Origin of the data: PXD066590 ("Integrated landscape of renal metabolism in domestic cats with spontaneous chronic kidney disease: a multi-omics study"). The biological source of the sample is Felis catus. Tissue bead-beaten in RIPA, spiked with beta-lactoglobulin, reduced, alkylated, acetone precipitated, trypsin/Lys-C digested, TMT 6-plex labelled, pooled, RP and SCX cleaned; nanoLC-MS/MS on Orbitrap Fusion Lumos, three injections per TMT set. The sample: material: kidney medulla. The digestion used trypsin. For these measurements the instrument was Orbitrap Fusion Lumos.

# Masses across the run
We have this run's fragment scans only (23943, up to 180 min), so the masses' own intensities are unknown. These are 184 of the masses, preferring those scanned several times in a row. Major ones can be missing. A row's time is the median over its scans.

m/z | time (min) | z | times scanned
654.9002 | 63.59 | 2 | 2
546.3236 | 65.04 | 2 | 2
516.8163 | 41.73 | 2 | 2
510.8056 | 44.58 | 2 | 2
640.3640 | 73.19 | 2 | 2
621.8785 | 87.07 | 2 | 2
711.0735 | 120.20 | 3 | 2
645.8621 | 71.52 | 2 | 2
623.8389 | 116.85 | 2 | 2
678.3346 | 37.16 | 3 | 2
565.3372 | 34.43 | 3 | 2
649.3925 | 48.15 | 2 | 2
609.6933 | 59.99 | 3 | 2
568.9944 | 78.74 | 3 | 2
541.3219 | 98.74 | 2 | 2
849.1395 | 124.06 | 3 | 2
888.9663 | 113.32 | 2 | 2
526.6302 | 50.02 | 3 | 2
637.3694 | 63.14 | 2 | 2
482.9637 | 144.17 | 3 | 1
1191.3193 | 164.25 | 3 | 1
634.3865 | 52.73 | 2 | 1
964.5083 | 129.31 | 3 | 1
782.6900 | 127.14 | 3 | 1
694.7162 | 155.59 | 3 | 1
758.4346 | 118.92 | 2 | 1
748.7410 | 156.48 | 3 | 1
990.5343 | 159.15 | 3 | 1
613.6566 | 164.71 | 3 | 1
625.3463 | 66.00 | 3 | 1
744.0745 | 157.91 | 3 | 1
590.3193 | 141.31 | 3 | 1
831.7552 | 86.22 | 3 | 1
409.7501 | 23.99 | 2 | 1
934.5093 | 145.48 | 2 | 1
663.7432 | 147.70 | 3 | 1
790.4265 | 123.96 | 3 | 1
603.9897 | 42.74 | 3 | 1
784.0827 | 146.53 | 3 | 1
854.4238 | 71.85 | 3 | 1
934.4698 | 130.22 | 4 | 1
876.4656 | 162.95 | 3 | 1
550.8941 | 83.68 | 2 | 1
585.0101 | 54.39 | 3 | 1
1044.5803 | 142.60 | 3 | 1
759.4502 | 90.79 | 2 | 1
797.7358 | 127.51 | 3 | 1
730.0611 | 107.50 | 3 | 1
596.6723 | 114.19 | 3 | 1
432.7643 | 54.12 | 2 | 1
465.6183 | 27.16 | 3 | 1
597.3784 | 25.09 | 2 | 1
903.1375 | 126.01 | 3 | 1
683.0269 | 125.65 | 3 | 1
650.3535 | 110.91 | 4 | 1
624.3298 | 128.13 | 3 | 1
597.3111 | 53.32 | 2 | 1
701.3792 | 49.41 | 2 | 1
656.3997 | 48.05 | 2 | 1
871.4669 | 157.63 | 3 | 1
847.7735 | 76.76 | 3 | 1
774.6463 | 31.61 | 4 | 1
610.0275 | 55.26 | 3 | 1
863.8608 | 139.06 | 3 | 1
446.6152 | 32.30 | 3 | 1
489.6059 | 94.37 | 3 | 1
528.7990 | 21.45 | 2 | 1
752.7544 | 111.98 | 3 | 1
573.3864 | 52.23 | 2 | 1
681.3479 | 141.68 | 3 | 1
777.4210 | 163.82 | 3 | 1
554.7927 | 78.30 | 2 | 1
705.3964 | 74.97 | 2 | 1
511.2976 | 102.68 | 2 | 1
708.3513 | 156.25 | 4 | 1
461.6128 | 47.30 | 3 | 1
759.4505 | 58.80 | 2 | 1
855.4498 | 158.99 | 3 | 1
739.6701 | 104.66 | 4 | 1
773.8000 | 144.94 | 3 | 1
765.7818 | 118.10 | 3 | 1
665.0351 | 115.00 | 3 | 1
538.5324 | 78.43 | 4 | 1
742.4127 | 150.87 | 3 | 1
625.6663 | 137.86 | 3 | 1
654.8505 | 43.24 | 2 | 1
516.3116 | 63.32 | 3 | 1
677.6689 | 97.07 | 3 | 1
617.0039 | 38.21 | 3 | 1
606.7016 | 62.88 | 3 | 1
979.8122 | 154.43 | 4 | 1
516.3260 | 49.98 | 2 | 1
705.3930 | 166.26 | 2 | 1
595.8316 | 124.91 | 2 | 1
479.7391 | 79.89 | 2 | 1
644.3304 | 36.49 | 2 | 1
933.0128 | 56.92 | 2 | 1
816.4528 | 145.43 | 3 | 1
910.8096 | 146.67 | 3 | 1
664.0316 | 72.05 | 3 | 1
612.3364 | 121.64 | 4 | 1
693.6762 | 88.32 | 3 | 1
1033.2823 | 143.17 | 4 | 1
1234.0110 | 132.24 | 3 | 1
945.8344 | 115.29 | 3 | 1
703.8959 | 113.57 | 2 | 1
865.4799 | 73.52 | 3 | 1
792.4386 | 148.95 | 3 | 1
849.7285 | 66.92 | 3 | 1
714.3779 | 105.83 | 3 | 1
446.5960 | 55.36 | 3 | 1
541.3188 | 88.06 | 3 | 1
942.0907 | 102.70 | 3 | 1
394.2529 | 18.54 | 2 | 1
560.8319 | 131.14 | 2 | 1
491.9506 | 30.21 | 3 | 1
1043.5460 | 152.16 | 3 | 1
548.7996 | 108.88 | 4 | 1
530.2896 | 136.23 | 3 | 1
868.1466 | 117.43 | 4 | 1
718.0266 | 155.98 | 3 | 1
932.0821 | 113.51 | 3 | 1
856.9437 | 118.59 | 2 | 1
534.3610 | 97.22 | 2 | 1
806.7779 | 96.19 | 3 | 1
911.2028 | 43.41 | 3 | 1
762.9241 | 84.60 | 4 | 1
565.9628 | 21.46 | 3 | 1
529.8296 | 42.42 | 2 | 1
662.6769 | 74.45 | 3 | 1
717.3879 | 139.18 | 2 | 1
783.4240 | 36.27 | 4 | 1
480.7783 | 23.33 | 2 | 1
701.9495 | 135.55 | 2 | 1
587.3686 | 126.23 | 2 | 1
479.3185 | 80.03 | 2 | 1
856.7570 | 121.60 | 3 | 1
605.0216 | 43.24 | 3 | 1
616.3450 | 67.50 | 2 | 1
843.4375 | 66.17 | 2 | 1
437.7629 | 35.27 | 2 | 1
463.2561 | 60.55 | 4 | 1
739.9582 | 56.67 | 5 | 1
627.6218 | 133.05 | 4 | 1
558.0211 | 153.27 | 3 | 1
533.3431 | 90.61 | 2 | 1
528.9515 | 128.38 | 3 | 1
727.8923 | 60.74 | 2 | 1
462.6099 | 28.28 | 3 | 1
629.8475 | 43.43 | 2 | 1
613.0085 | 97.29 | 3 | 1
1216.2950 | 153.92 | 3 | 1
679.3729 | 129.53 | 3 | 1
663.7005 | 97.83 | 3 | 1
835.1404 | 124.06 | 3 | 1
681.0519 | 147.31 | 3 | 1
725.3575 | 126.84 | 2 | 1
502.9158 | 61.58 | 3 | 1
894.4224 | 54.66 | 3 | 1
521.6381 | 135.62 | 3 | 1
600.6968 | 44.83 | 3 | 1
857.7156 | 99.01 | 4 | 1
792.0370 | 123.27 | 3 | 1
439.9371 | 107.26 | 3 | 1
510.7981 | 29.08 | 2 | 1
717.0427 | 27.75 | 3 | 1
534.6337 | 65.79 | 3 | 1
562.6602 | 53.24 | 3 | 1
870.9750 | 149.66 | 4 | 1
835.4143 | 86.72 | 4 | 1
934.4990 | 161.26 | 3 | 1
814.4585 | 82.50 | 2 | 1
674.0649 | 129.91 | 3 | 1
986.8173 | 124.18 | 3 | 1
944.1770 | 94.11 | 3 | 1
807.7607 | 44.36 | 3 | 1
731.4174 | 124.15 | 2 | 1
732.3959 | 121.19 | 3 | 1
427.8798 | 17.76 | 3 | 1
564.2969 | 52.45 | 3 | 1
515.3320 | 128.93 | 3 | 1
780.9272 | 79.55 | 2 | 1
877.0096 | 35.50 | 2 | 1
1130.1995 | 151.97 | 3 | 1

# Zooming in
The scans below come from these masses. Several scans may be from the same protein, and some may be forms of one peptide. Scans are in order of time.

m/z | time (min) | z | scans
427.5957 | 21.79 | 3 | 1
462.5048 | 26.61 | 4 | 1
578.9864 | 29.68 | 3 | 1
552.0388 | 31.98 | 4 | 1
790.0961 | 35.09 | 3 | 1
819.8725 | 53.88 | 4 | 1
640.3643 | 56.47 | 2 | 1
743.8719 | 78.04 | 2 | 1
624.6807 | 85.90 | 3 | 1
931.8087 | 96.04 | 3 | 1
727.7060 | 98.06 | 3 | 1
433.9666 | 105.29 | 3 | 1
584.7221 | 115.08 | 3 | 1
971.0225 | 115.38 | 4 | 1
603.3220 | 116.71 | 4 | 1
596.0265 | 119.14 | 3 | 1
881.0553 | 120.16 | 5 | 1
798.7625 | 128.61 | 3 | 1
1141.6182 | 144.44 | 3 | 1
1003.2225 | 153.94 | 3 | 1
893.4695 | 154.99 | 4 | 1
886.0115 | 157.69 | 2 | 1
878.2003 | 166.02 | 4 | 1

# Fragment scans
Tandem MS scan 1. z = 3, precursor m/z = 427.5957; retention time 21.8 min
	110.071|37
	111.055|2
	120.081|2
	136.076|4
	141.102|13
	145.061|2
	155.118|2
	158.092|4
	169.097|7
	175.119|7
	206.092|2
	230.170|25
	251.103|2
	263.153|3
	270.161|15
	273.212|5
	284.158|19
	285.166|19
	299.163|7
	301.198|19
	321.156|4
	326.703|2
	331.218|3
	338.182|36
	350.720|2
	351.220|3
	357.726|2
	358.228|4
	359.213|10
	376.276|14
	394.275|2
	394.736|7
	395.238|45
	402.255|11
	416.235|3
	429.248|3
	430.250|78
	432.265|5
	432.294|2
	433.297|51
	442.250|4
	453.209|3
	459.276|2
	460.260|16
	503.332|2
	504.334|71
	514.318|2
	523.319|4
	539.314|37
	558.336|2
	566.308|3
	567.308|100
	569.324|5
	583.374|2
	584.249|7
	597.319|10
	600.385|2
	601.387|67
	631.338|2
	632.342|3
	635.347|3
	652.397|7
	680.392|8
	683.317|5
Explained peaks:
ion	m/z
y1	376.276
y2	433.297
y3	504.334
y4	601.387
y4++	301.198
b2	430.250
b3	567.308
b3++	284.158
b4	680.392
y4-H2O	583.374
a1	273.212
a2	402.255
a3	539.314
a4	652.397
internal PA-CO	141.102
internal PA	169.097
H immonium	110.071
cleaved tag	230.170
Best match: (tmt)-AEHIPAGK(tmt)
P(correct): 99%
From: PDZ and LIM domain 5 (PDLIM5, A0ABI7XXG6)

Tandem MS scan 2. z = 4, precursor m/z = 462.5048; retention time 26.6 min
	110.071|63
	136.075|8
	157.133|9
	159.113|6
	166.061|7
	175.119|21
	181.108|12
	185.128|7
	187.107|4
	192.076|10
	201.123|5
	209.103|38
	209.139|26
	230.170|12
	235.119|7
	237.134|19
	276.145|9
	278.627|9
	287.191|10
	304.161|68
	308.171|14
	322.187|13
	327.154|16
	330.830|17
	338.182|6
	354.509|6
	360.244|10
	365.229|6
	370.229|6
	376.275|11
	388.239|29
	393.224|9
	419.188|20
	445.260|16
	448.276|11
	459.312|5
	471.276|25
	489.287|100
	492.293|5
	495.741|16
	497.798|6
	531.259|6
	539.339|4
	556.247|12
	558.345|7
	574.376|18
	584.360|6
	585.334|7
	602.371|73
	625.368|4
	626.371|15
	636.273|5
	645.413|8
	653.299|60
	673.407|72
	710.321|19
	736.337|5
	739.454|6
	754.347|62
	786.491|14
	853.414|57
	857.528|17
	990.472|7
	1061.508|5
Explained peaks:
ion	m/z
y1	175.119
y2	304.161
y3	419.188
y4	556.247
y4++	278.627
y5	653.299
y5++	327.154
y6	754.347
y7	853.414
y8	990.472
y8++	495.741
y8+++	330.830
y9	1061.508
y9++	531.259
y9+++	354.509
b1	287.191
b2	388.239
b3	489.287
b4	602.371
b5	673.407
b6	786.491
b7	857.528
b8++	497.798
y5-NH3	636.273
y6-H2O	736.337
b2-H2O	370.229
b3-H2O	471.276
b4-H2O	584.360
a2	360.244
a4	574.376
a5	645.413
internal LA-CO	157.133
internal AH-CO	181.108
internal LA	185.128
internal VT	201.123
internal AH	209.103
internal HV-CO	209.139
internal PH	235.119
internal HV	237.134
internal AHV	308.171
internal LAH	322.187
internal HVT	338.182
internal ALAH	393.224
H immonium	110.071
cleaved tag	230.170
Best match: (tmt)-GTTLALAHVTPHDER
P(correct): 99%
From: Melanoma cell adhesion molecule (MCAM, A0ABI7YRR8)

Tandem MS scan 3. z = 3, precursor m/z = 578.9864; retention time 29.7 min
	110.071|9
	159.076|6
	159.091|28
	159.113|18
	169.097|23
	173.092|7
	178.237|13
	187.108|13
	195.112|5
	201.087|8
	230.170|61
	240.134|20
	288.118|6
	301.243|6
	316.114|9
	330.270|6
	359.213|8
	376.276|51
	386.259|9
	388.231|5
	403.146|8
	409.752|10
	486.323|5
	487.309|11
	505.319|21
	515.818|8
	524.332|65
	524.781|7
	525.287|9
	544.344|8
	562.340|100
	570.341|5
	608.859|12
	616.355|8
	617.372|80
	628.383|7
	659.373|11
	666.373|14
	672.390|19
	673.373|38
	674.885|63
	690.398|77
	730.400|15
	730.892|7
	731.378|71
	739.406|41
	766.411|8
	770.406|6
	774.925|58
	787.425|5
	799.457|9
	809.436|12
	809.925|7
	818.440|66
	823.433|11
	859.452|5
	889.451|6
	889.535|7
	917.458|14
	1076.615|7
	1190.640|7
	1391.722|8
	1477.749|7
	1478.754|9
Explained peaks:
ion	m/z
y1	376.276
y2	505.319
y3	562.340
y4	690.398
y5++	524.332
y6++	617.372
y7++	674.885
y8++	739.406
y9++	774.925
y10++	818.440
b2	187.108
y2-H2O	487.309
y4-H2O	672.390
y4-NH3	673.373
y5-NH3++	515.818
y6-NH3++	608.859
y7-NH3++	666.373
y8-H2O++	730.400
y8-NH3++	730.892
y9-NH3++	766.411
y10-H2O++	809.436
y10-NH3++	809.925
b2-H2O	169.097
b3-H2O	240.134
a2	159.113
internal SA	159.076
internal AE-CO	173.092
internal AE	201.087
internal SAE	288.118
internal AED	316.114
internal SAED	403.146
internal K(tmt)Q	486.323
internal WK(tmt)	544.344
internal DWK(tmt)	659.373
internal DWK(tmt)Q	787.425
W immonium	159.091
cleaved tag	230.170
Best match: VSAEDWK(tmt)QGEK(tmt)
P(correct): 99%
From: IgA constant region (A0A291NGR8)

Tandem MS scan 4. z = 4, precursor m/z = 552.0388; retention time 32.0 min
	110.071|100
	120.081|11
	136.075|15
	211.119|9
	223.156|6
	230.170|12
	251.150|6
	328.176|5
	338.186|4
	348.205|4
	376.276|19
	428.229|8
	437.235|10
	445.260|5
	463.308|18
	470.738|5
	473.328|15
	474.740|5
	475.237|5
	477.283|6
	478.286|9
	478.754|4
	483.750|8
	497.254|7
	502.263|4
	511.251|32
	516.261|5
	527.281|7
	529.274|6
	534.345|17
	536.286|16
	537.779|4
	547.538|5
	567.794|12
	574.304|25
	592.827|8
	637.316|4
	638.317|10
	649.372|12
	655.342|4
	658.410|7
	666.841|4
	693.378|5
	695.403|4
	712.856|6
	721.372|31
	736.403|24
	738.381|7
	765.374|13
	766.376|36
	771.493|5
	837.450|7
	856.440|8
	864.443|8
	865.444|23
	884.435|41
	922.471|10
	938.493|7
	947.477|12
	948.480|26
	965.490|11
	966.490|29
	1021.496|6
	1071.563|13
Explained peaks:
ion	m/z
y1	376.276
y2	463.308
y3	534.345
y4	649.372
y5	736.403
y6++	437.235
y8	1071.563
y8++	536.286
y9++	592.827
b2	445.260
b3	574.304
b4	721.372
b5	884.435
b6	1021.496
b6++	511.251
b7++	567.794
b9++	666.841
y6-NH3	856.440
y7-H2O++	478.754
y8-H2O++	527.281
y14-H2O++	922.471
a4	693.378
precursor-H2O++++	547.538
internal HI-CO	223.156
internal HI	251.150
internal HIP	348.205
H immonium	110.071
F immonium	120.081
Y immonium	136.075
cleaved tag	230.170
Best match: (tmt)-NTEFYHIPTHSDASK(tmt)
P(correct): 99%
From: PDZ and LIM domain 5 (PDLIM5, A0ABI7XXG6)

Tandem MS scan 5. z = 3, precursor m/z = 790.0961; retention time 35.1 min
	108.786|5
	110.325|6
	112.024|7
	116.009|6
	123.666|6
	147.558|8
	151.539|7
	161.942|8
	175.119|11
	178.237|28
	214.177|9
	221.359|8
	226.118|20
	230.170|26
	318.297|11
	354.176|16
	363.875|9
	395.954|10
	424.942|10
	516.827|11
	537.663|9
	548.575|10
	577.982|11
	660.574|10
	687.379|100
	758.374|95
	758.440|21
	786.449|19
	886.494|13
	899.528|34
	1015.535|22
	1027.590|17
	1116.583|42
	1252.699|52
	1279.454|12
Explained peaks:
ion	m/z
y1	175.119
y7	687.379
y8	786.449
y9	899.528
y10	1027.590
y12	1252.699
b5	758.440
b6	886.494
b7	1015.535
b8	1116.583
internal PQ	226.118
internal PQQ	354.176
cleaved tag	230.170
Best match: K(tmt)ANNTQETPQQLVPSVASAR
P(correct): 80%
Next best: (tmt)-KANNTQETPQQLVPSVASAR [5%]
Localization is not certain.
From: PDZ and LIM domain 5 (PDLIM5, A0ABI7XXG6)

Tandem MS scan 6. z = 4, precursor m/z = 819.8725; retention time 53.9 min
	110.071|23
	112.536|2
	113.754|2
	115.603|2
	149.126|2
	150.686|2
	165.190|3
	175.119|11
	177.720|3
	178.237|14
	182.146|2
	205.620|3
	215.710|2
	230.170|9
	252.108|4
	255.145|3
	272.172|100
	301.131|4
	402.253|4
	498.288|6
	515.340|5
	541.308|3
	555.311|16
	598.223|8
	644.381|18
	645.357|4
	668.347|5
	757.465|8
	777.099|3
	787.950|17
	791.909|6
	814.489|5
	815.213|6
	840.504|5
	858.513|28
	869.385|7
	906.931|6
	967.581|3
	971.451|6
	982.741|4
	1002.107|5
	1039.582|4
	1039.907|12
Explained peaks: none
Best match: none found

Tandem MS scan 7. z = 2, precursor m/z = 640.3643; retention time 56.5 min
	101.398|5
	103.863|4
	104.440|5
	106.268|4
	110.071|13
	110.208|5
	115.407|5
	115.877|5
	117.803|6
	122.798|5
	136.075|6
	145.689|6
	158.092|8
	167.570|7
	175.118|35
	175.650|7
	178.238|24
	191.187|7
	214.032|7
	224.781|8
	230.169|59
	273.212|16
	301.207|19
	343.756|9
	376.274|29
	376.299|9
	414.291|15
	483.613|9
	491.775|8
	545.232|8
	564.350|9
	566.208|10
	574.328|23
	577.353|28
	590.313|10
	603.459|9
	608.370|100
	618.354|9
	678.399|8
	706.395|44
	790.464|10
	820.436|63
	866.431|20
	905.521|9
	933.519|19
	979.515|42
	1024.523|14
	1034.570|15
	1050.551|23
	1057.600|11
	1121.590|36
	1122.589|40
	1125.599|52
Explained peaks:
ion	m/z
y1	175.118
y5	574.328
y7	866.431
y8	979.515
b1	301.207
b2	414.291
b3	577.353
b4	706.395
b5	820.436
b6	933.519
b7	1034.570
y1-NH3	158.092
a1	273.212
a4	678.399
a6	905.521
Y immonium	136.075
cleaved tag	230.169
Best match: (tmt)-ALYENLTAR
P(correct): 99%
From: PROP1-like PPR domain-containing protein (LRPPRC, A0ABI7XU63)

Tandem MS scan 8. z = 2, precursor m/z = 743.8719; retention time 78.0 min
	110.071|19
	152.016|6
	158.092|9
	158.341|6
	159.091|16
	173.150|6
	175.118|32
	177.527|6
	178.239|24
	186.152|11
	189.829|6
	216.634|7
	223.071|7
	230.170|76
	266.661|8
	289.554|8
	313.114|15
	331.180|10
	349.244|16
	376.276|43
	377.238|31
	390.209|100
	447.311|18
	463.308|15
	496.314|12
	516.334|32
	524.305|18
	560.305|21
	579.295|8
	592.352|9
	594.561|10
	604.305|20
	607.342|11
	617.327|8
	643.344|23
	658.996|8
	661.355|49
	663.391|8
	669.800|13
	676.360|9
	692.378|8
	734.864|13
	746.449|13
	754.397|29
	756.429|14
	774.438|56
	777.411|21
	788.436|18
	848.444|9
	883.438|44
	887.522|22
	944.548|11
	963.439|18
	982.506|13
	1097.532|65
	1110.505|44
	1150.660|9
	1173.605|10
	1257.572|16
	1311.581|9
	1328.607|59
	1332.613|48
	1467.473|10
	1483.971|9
Explained peaks:
ion	m/z
y1	175.118
y3	390.209
y5	604.305
y8	963.439
y9	1110.505
b1	377.238
b2	524.305
b4	754.397
b5	883.438
b6	982.506
b7	1097.532
y1-NH3	158.092
b3-H2O	607.342
a1	349.244
a2	496.314
precursor-H2O++	734.864
cleaved tag	230.170
Best match: (tmt)-FFTEEVDSQR
P(correct): 99%
From: Acyl-CoA dehydrogenase family member 9 (ACAD9, A0ABI7WV79)

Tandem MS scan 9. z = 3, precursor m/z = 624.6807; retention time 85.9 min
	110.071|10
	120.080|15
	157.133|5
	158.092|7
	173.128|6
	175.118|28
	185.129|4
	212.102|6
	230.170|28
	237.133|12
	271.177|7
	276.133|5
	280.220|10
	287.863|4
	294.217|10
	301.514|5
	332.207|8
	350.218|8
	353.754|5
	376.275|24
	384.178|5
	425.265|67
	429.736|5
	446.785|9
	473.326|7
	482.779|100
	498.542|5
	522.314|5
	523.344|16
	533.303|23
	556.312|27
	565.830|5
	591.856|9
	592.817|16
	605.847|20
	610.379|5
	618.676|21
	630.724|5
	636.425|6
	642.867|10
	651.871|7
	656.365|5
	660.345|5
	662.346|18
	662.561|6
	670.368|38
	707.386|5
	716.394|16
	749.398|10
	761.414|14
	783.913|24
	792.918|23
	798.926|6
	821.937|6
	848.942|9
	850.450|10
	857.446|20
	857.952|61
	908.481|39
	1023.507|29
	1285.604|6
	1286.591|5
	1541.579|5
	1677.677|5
Explained peaks:
ion	m/z
y1	175.118
y5	533.303
y6	662.346
y7	761.414
y8	908.481
y9	1023.507
y11	1285.604
b1++	294.217
b3++	425.265
b4++	482.779
b5++	556.312
b6++	605.847
b7++	670.368
b9++	749.398
b10++	792.918
y1-NH3	158.092
y2-NH3	271.177
b10-H2O++	783.913
precursor-H2O+++	618.676
F immonium	120.080
cleaved tag	230.170
Best match: (tmt)-K(tmt)FDDFVETGSIR
P(correct): 99%
From: Scavenger receptor class B member 2 (SCARB2, A0ABI7YPN9)

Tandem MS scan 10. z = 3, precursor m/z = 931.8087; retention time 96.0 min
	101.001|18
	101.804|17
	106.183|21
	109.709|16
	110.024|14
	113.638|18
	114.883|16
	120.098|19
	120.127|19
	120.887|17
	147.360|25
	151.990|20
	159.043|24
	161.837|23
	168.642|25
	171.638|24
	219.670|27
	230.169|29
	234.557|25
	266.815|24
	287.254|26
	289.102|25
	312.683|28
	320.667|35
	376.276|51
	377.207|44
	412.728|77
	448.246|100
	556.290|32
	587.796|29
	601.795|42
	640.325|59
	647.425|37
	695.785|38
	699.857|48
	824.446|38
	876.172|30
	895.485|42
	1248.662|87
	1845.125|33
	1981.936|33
Explained peaks:
ion	m/z
y1	376.276
y4	647.425
y11	1248.662
b4	640.325
b4++	320.667
b5++	377.207
b6	824.446
b6++	412.728
b7	895.485
b7++	448.246
b9++	601.795
b11-H2O++	699.857
cleaved tag	230.169
Best match: (tmt)-SGEHIAAFC(cam)LTEPSSGSDAASIK(tmt)
P(correct): 90%
From: Acyl-CoA dehydrogenase family member 9 (ACAD9, A0ABI7WV79)

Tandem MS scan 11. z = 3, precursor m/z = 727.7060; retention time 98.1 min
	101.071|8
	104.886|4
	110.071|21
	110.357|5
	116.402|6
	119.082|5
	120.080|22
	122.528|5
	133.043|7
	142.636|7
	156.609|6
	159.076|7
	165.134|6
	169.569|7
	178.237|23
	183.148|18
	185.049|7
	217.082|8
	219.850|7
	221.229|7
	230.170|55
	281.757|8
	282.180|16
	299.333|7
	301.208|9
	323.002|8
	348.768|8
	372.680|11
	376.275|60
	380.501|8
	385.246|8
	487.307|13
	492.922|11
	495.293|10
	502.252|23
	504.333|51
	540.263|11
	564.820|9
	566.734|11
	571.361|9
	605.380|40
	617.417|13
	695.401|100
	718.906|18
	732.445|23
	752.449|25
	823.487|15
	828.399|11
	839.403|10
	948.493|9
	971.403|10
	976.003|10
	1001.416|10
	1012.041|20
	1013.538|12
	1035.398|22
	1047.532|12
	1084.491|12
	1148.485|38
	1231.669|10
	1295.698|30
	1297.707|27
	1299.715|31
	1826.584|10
Explained peaks:
ion	m/z
y1	376.275
y2	504.333
y3	605.380
y4	752.449
y5	823.487
b9	1035.398
b10	1148.485
y2-NH3	487.307
b9-CH4SO	971.403
b10-CH4SO	1084.491
internal ALP	282.180
Q immonium	101.071
H immonium	110.071
F immonium	120.080
C(cam) immonium	133.043
cleaved tag	230.170
Best match: FSC(cam)M(ox)VGHEALPLAFTQK(tmt)
P(correct): 90%
From: IgA constant region (A0A291NGR8)

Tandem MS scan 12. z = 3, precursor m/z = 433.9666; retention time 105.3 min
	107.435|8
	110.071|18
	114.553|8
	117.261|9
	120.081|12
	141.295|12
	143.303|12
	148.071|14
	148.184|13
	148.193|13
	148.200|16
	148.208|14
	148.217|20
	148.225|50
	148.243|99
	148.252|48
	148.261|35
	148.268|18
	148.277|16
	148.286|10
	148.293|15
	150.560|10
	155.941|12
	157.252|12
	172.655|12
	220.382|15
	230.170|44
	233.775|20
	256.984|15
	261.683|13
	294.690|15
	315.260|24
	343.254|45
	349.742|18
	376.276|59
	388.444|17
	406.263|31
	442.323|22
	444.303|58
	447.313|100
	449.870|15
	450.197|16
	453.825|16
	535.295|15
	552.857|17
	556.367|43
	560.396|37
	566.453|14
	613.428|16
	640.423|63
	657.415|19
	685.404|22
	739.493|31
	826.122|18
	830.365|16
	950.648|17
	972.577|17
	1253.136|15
Explained peaks:
ion	m/z
y1	376.276
y2	447.313
y3	560.396
b1	343.254
b2	444.303
b4	640.423
b5	739.493
a1	315.260
cleaved tag	230.170
Best match: (tmt)-LTPVVLAK(tmt) at M+1
P(correct): 99%
From: Dynactin subunit 2 (DCTN2, A0ABI7YXV2)

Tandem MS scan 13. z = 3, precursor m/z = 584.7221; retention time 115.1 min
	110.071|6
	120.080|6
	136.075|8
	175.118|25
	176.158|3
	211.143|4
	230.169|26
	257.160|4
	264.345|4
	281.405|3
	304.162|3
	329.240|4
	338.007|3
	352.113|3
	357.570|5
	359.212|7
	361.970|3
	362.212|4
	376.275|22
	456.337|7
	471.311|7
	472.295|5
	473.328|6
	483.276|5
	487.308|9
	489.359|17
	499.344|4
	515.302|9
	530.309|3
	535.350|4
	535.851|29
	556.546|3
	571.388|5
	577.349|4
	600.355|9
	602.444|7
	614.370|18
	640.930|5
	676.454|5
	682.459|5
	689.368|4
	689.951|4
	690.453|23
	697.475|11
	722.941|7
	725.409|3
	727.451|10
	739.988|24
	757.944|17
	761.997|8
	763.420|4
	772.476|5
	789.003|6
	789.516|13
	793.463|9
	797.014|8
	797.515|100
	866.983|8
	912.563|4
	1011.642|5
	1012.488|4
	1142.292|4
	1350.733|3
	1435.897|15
Explained peaks:
ion	m/z
y1	175.118
y6	682.459
y9++	640.930
y10++	697.475
b1	359.212
b2	472.295
b3	600.355
b5++	535.851
b8++	690.453
b9++	739.988
b10++	789.516
y2-NH3	257.160
cleaved tag	230.169
Best match: (tmt)-ELQLK(tmt)VPLVVR
P(correct): 99%
From: Succinate--CoA ligase [GDP-forming] subunit beta, mitochondrial (SUCLG2, A0ABI7W7C0)

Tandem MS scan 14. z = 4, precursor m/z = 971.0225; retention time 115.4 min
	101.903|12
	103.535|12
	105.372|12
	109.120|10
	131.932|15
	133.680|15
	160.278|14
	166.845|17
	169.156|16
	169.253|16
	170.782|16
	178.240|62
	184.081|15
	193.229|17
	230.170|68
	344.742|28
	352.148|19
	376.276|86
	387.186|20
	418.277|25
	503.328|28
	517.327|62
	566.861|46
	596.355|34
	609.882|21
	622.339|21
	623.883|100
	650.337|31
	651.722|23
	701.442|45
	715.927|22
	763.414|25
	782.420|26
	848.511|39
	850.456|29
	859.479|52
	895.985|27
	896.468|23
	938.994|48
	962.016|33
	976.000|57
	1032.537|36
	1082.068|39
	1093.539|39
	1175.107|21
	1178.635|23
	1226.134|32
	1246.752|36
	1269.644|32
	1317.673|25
Explained peaks:
ion	m/z
y1	376.276
y6++	596.355
y10++	782.420
y12++	895.985
y13++	976.000
y14++	1032.537
y15++	1082.068
y17++	1175.107
y20++	1317.673
b2++	344.742
b3++	418.277
b5++	517.327
b6++	566.861
b7	1246.752
b7++	623.883
b9++	715.927
b12++	859.479
internal TGEV	387.186
cleaved tag	230.170
Best match: (tmt)-K(tmt)TFPTVNPSTGEVIC(cam)QVAEGDK(tmt)EDVDK(tmt) at M+1
P(correct): 90%
From: Aldehyde dehydrogenase domain-containing protein (ALDH2, A0ABI8ADG5)

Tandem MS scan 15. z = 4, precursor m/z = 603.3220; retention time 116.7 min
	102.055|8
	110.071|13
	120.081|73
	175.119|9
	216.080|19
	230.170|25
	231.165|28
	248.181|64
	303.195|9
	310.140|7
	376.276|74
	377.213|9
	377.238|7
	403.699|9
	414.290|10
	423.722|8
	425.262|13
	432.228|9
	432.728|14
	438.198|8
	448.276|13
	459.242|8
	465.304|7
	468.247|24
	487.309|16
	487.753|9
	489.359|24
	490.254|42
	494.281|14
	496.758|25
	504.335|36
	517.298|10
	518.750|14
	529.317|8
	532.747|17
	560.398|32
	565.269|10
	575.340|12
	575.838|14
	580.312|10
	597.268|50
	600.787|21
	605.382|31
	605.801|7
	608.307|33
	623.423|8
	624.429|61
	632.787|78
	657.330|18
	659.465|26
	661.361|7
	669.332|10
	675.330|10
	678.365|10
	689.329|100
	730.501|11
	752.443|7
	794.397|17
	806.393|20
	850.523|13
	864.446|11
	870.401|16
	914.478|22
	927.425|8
Compared with scan 11, the neutral mass is about 229.16 Da heavier. The peaks in common include that scan's y1, y2 and y3.
Explained peaks:
ion	m/z
y1	376.276
y2	504.335
y3	605.382
y3++	303.195
b1	377.238
b5	870.401
b6	927.425
b7++	532.747
b8++	597.268
b9++	632.787
b10++	689.329
b12++	794.397
y2-NH3	487.309
E immonium	102.055
H immonium	110.071
F immonium	120.081
cleaved tag	230.170
Best match: (tmt)-FSC(cam)M(ox)VGHEALPLAFTQK(tmt)
P(correct): 99%
From: IgA constant region (A0A291NGR8)
Probable co-eluting peptide: (tmt)-LAPIPETQAVAIK(tmt) (3+, m/z 603.71): b2 414.290, y2 489.359, y3 560.398, b4 624.429, y4 659.465, y5 730.501, b6 850.523

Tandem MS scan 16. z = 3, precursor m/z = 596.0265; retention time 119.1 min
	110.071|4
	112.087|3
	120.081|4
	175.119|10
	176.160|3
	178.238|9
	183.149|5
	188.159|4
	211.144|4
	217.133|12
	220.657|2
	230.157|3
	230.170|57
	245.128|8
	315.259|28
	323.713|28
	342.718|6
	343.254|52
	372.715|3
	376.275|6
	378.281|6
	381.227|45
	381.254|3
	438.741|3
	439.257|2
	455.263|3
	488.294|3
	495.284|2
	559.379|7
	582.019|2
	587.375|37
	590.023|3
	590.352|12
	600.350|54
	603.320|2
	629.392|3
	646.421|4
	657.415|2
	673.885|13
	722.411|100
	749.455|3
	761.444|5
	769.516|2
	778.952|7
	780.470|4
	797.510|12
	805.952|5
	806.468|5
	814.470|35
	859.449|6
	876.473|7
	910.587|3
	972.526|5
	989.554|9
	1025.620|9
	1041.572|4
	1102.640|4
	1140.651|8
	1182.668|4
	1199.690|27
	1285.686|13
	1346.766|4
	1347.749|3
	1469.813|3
Explained peaks:
ion	m/z
y1	175.119
y3	646.421
y3++	323.713
y4	761.444
y4++	381.227
y5	876.473
y5++	438.741
y6	989.554
y6++	495.284
y7	1102.640
y8	1199.690
y8++	600.350
y9	1346.766
y9++	673.885
y10++	722.411
b1	343.254
b3	587.375
b5	797.510
b6	910.587
b7	1025.620
b8	1140.651
b9++	749.455
y3-NH3	629.392
y4-NH3++	372.715
y5-NH3	859.449
y6-NH3	972.526
y8-NH3	1182.668
a1	315.259
a3	559.379
a5	769.516
precursor-H2O+++	590.023
precursor-NH3+++	590.352
internal PI-CO	183.149
internal PI	211.144
internal PF-CO	217.133
internal PF	245.128
internal PIID	439.257
internal PFPI	455.263
R-NH3 immonium	112.087
F immonium	120.081
cleaved tag	230.170
Best match: (tmt)-LPFPIIDDK(tmt)NR
P(correct): 99%
From: Peroxiredoxin-6 (PRDX6, A0ABI7WDJ7)

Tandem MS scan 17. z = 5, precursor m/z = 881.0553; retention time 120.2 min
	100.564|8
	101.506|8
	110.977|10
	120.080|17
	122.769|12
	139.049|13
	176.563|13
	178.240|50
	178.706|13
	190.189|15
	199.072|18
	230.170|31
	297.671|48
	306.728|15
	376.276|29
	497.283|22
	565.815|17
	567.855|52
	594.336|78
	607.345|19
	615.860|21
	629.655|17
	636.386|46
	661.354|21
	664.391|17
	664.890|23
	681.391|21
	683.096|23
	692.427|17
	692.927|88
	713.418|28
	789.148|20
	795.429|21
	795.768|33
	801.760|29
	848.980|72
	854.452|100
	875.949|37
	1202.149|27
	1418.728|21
Explained peaks: none
Best match: no confident match

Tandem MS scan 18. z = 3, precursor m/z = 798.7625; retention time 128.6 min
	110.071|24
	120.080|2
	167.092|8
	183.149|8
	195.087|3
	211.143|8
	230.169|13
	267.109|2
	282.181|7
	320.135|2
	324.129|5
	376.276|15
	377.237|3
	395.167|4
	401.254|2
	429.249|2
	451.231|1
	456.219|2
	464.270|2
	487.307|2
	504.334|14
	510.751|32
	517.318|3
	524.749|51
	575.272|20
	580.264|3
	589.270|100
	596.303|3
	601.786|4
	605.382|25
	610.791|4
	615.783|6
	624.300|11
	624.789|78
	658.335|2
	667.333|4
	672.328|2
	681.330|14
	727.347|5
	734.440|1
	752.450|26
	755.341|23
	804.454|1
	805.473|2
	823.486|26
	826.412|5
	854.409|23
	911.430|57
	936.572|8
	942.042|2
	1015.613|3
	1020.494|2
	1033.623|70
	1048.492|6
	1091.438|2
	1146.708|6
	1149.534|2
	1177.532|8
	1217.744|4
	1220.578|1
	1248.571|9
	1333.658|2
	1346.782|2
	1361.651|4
Compared with scan 15, this peptide measures about 15.99 Da lighter. Shared peaks include scan 15's b1, y1, y2 and y3. Moved by the same mass, divided by the ion's charge: that scan's b5 to 854.409, b6 to 911.430, b7++ to 524.749, b8++ to 589.270, b9++ to 624.789.
Explained peaks:
ion	m/z
y1	376.276
y2	504.334
y3	605.382
y4	752.450
y5	823.486
y6	936.572
y7	1033.623
y7++	517.318
y8	1146.708
y9	1217.744
y10	1346.782
b1	377.237
b2	464.270
b3	624.300
b4	755.341
b5	854.409
b6	911.430
b7	1048.492
b7++	524.749
b8	1177.532
b8++	589.270
b9	1248.571
b9++	624.789
b10	1361.651
b10++	681.330
y2-NH3	487.307
y4-H2O	734.440
y5-H2O	805.473
y7-H2O	1015.613
b8-H2O++	580.264
b9-H2O++	615.783
b10-H2O++	672.328
a3	596.303
a4	727.347
a5	826.412
a7	1020.494
a8	1149.534
a9	1220.578
a10	1333.658
internal GH-CO	167.092
internal LP-CO	183.149
internal GH	195.087
internal LP	211.143
internal HE	267.109
internal ALP	282.181
internal GHE	324.129
internal GHEA	395.167
internal PLAF	429.249
internal HEAL	451.231
H immonium	110.071
F immonium	120.080
cleaved tag	230.169
Best match: (tmt)-FSC(cam)MVGHEALPLAFTQK(tmt)
P(correct): 99%
From: IgA constant region (A0A291NGR8)

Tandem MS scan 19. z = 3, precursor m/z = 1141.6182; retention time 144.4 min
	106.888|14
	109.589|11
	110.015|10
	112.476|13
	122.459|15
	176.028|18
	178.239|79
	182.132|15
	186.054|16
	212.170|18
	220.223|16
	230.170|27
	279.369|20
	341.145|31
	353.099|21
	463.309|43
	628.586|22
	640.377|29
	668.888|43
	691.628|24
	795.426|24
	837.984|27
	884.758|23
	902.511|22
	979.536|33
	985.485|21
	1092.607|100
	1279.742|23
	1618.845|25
Explained peaks:
ion	m/z
y10	1092.607
y15	1618.845
b6	1279.742
b6++	640.377
b7++	668.888
b10++	837.984
b11++	902.511
internal PDQ	341.145
cleaved tag	230.170
Best match: (tmt)-EK(tmt)YLTWGPLQEPDQSVPTFATTSVLR at M+1
P(correct): 60%
Next best: another sequence or form [40%]
From: IgA constant region (A0A291NGR8), if the peptide is right

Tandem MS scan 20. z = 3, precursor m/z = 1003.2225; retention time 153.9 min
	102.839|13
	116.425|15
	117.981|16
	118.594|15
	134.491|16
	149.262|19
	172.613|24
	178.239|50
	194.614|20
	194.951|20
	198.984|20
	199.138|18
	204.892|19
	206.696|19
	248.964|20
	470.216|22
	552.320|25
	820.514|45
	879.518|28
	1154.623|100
Explained peaks:
ion	m/z
b5	820.514
b8++	552.320
b19++	1154.623
Best match: (tmt)-KVVTYPGELLLQGVHDDVDIVLLQD
P(correct): 45%
Next best: another sequence or form [55%]
From: Costars family protein ABRACL (ABRACL, A0ABI7X2B7), if the peptide is right

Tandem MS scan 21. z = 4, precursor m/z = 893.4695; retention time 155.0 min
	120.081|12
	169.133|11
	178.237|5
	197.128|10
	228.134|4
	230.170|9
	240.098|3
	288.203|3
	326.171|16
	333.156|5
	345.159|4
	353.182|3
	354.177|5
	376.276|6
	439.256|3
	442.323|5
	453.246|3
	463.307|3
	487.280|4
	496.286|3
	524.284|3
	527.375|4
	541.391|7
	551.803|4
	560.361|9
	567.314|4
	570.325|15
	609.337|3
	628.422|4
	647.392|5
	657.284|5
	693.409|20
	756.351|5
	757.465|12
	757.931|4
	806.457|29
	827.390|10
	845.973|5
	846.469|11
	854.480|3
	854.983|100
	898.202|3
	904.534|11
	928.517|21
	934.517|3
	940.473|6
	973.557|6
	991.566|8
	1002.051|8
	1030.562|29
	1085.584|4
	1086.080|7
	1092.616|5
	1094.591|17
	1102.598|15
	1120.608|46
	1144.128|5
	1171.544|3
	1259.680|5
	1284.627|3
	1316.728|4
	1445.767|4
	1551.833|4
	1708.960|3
Explained peaks:
ion	m/z
y1	376.276
y2	463.307
y3	560.361
y4	647.392
y6	934.517
y10++	693.409
y11++	757.931
y12++	806.457
y13	1708.960
y13++	854.983
y13+++	570.325
y14++	928.517
y15++	1002.051
y16++	1030.562
y17++	1094.591
y18++	1144.128
b7	657.284
b8	756.351
b9	827.390
b10	940.473
b12	1171.544
b13	1284.627
y13-H2O++	845.973
y13-NH3++	846.469
y17-H2O++	1085.584
y17-NH3++	1086.080
internal PV-CO	169.133
internal PV	197.128
internal QV	228.134
internal EPV	326.171
internal QGF	333.156
internal IAC(cam)	345.159
internal PAGQ	354.177
internal PAGQV	453.246
internal PAGQVA	524.284
F immonium	120.081
cleaved tag	230.170
Best match: TSDPAGQVAIAC(cam)LVQGFFPPEPVRVTWSPSK(tmt)
P(correct): 99%
From: IgA constant region (A0A291NGR8)

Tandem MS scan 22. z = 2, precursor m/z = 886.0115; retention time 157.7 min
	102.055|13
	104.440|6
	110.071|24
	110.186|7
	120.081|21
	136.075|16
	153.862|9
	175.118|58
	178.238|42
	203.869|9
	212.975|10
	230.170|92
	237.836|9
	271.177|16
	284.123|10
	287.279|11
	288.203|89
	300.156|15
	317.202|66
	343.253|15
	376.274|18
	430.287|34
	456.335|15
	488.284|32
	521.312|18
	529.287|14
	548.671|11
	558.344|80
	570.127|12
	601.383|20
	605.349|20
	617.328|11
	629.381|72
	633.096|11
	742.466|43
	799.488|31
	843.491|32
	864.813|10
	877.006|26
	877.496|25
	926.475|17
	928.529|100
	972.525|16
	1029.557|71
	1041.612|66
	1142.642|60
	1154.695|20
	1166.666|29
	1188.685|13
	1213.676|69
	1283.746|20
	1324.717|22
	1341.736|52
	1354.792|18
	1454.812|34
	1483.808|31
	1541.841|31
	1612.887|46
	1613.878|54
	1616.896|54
Explained peaks:
ion	m/z
y1	175.118
y2	288.203
y4	488.284
y5	617.328
y7	843.491
y9	1029.557
y10	1142.642
y11	1213.676
y12	1341.736
y13	1454.812
b1	317.202
b2	430.287
b3	558.344
b4	629.381
b5	742.466
b6	799.488
b7	928.529
b8	1041.612
b9	1154.695
b10	1283.746
b12	1483.808
y2-NH3	271.177
y12-NH3	1324.717
a4	601.383
precursor-H2O++	877.006
precursor-NH3++	877.496
internal LGE	300.156
E immonium	102.055
cleaved tag	230.170
Best match: (tmt)-SLQALGEIIEAELR
P(correct): 99%
From: Phenylalanine--tRNA ligase alpha subunit (FARSA, A0ABI8ARW3)

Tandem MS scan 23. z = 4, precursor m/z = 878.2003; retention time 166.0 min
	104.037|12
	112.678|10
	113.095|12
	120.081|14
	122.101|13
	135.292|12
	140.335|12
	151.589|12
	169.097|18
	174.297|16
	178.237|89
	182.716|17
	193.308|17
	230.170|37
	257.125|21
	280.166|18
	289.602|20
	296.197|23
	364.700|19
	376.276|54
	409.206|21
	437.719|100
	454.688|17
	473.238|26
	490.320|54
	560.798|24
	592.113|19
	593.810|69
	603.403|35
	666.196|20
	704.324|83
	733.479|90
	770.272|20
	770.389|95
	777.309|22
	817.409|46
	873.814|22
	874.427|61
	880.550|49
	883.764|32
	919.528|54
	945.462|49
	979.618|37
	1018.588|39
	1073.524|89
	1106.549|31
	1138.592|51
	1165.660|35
Explained peaks:
ion	m/z
y1	376.276
y2	490.320
y3	603.403
y6	919.528
y7	1018.588
y8	1165.660
b4	704.324
b5	817.409
b6	874.427
b7	945.462
b8	1073.524
internal GAQ	257.125
F immonium	120.081
cleaved tag	230.170
Best match: (tmt)-AC(cam)QDLGAQLLSLASYEEEHFVANMLNK(tmt)
P(correct): 90%
From: Mannose receptor C type 2 (MRC2, A0ABI7YSA7)

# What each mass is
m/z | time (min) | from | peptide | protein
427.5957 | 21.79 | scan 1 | (tmt)-AEHIPAGK(tmt) | PDLIM5
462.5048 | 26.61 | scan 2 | (tmt)-GTTLALAHVTPHDER | MCAM
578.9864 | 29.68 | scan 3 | VSAEDWK(tmt)QGEK(tmt) | IgA constant region (A0A291NGR8)
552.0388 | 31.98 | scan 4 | (tmt)-NTEFYHIPTHSDASK(tmt) | PDLIM5
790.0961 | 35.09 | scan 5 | K(tmt)ANNTQETPQQLVPSVASAR (site uncertain) | PDLIM5
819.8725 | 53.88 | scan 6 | unlabelled | -
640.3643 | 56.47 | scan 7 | (tmt)-ALYENLTAR | LRPPRC
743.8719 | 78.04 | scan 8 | (tmt)-FFTEEVDSQR | ACAD9
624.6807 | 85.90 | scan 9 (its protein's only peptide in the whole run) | (tmt)-K(tmt)FDDFVETGSIR | SCARB2 (rests on one peptide)
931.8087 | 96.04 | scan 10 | (tmt)-SGEHIAAFC(cam)LTEPSSGSDAASIK(tmt) | ACAD9
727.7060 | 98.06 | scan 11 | FSC(cam)M(ox)VGHEALPLAFTQK(tmt) | IgA constant region (A0A291NGR8)
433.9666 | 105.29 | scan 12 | (tmt)-LTPVVLAK(tmt) at M+1 | DCTN2
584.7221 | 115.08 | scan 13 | (tmt)-ELQLK(tmt)VPLVVR | SUCLG2
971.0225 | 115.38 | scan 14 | (tmt)-K(tmt)TFPTVNPSTGEVIC(cam)QVAEGDK(tmt)EDVDK(tmt) at M+1 | ALDH2
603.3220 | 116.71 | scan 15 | (tmt)-FSC(cam)M(ox)VGHEALPLAFTQK(tmt) | IgA constant region (A0A291NGR8)
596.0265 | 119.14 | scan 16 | (tmt)-LPFPIIDDK(tmt)NR | PRDX6
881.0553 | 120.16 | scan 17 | unlabelled | -
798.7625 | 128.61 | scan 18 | (tmt)-FSC(cam)MVGHEALPLAFTQK(tmt) | IgA constant region (A0A291NGR8)
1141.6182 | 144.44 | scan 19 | (tmt)-EK(tmt)YLTWGPLQEPDQSVPTFATTSVLR at M+1 (uncertain) | IgA constant region (A0A291NGR8), if the peptide is right
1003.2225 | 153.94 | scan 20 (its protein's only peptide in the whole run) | (tmt)-KVVTYPGELLLQGVHDDVDIVLLQD (only a guess) | ABRACL, if the peptide is right (rests on one peptide)
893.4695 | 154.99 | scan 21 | TSDPAGQVAIAC(cam)LVQGFFPPEPVRVTWSPSK(tmt) | IgA constant region (A0A291NGR8)
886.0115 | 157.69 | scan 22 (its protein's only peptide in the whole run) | (tmt)-SLQALGEIIEAELR | FARSA (rests on one peptide)
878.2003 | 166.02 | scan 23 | (tmt)-AC(cam)QDLGAQLLSLASYEEEHFVANMLNK(tmt) | MRC2

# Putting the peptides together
- Scans 1, 4 and 5: 3 peptides of PDZ and LIM domain 5 (PDLIM5, A0ABI7XXG6). These scans cover residues 253-267, 311-330 and 414-421 of its 634 residues.
- Scans 3, 11, 15, 18 and 21: 3 peptides of IgA constant region (A0A291NGR8). These scans cover residues 56-86 and 332-359 of its 385 residues. Scan 19 may belong here too.
- Scans 8 and 10: 2 peptides of Acyl-CoA dehydrogenase family member 9 (ACAD9, A0ABI7WV79). These scans cover residues 77-86 and 171-193 of its 621 residues.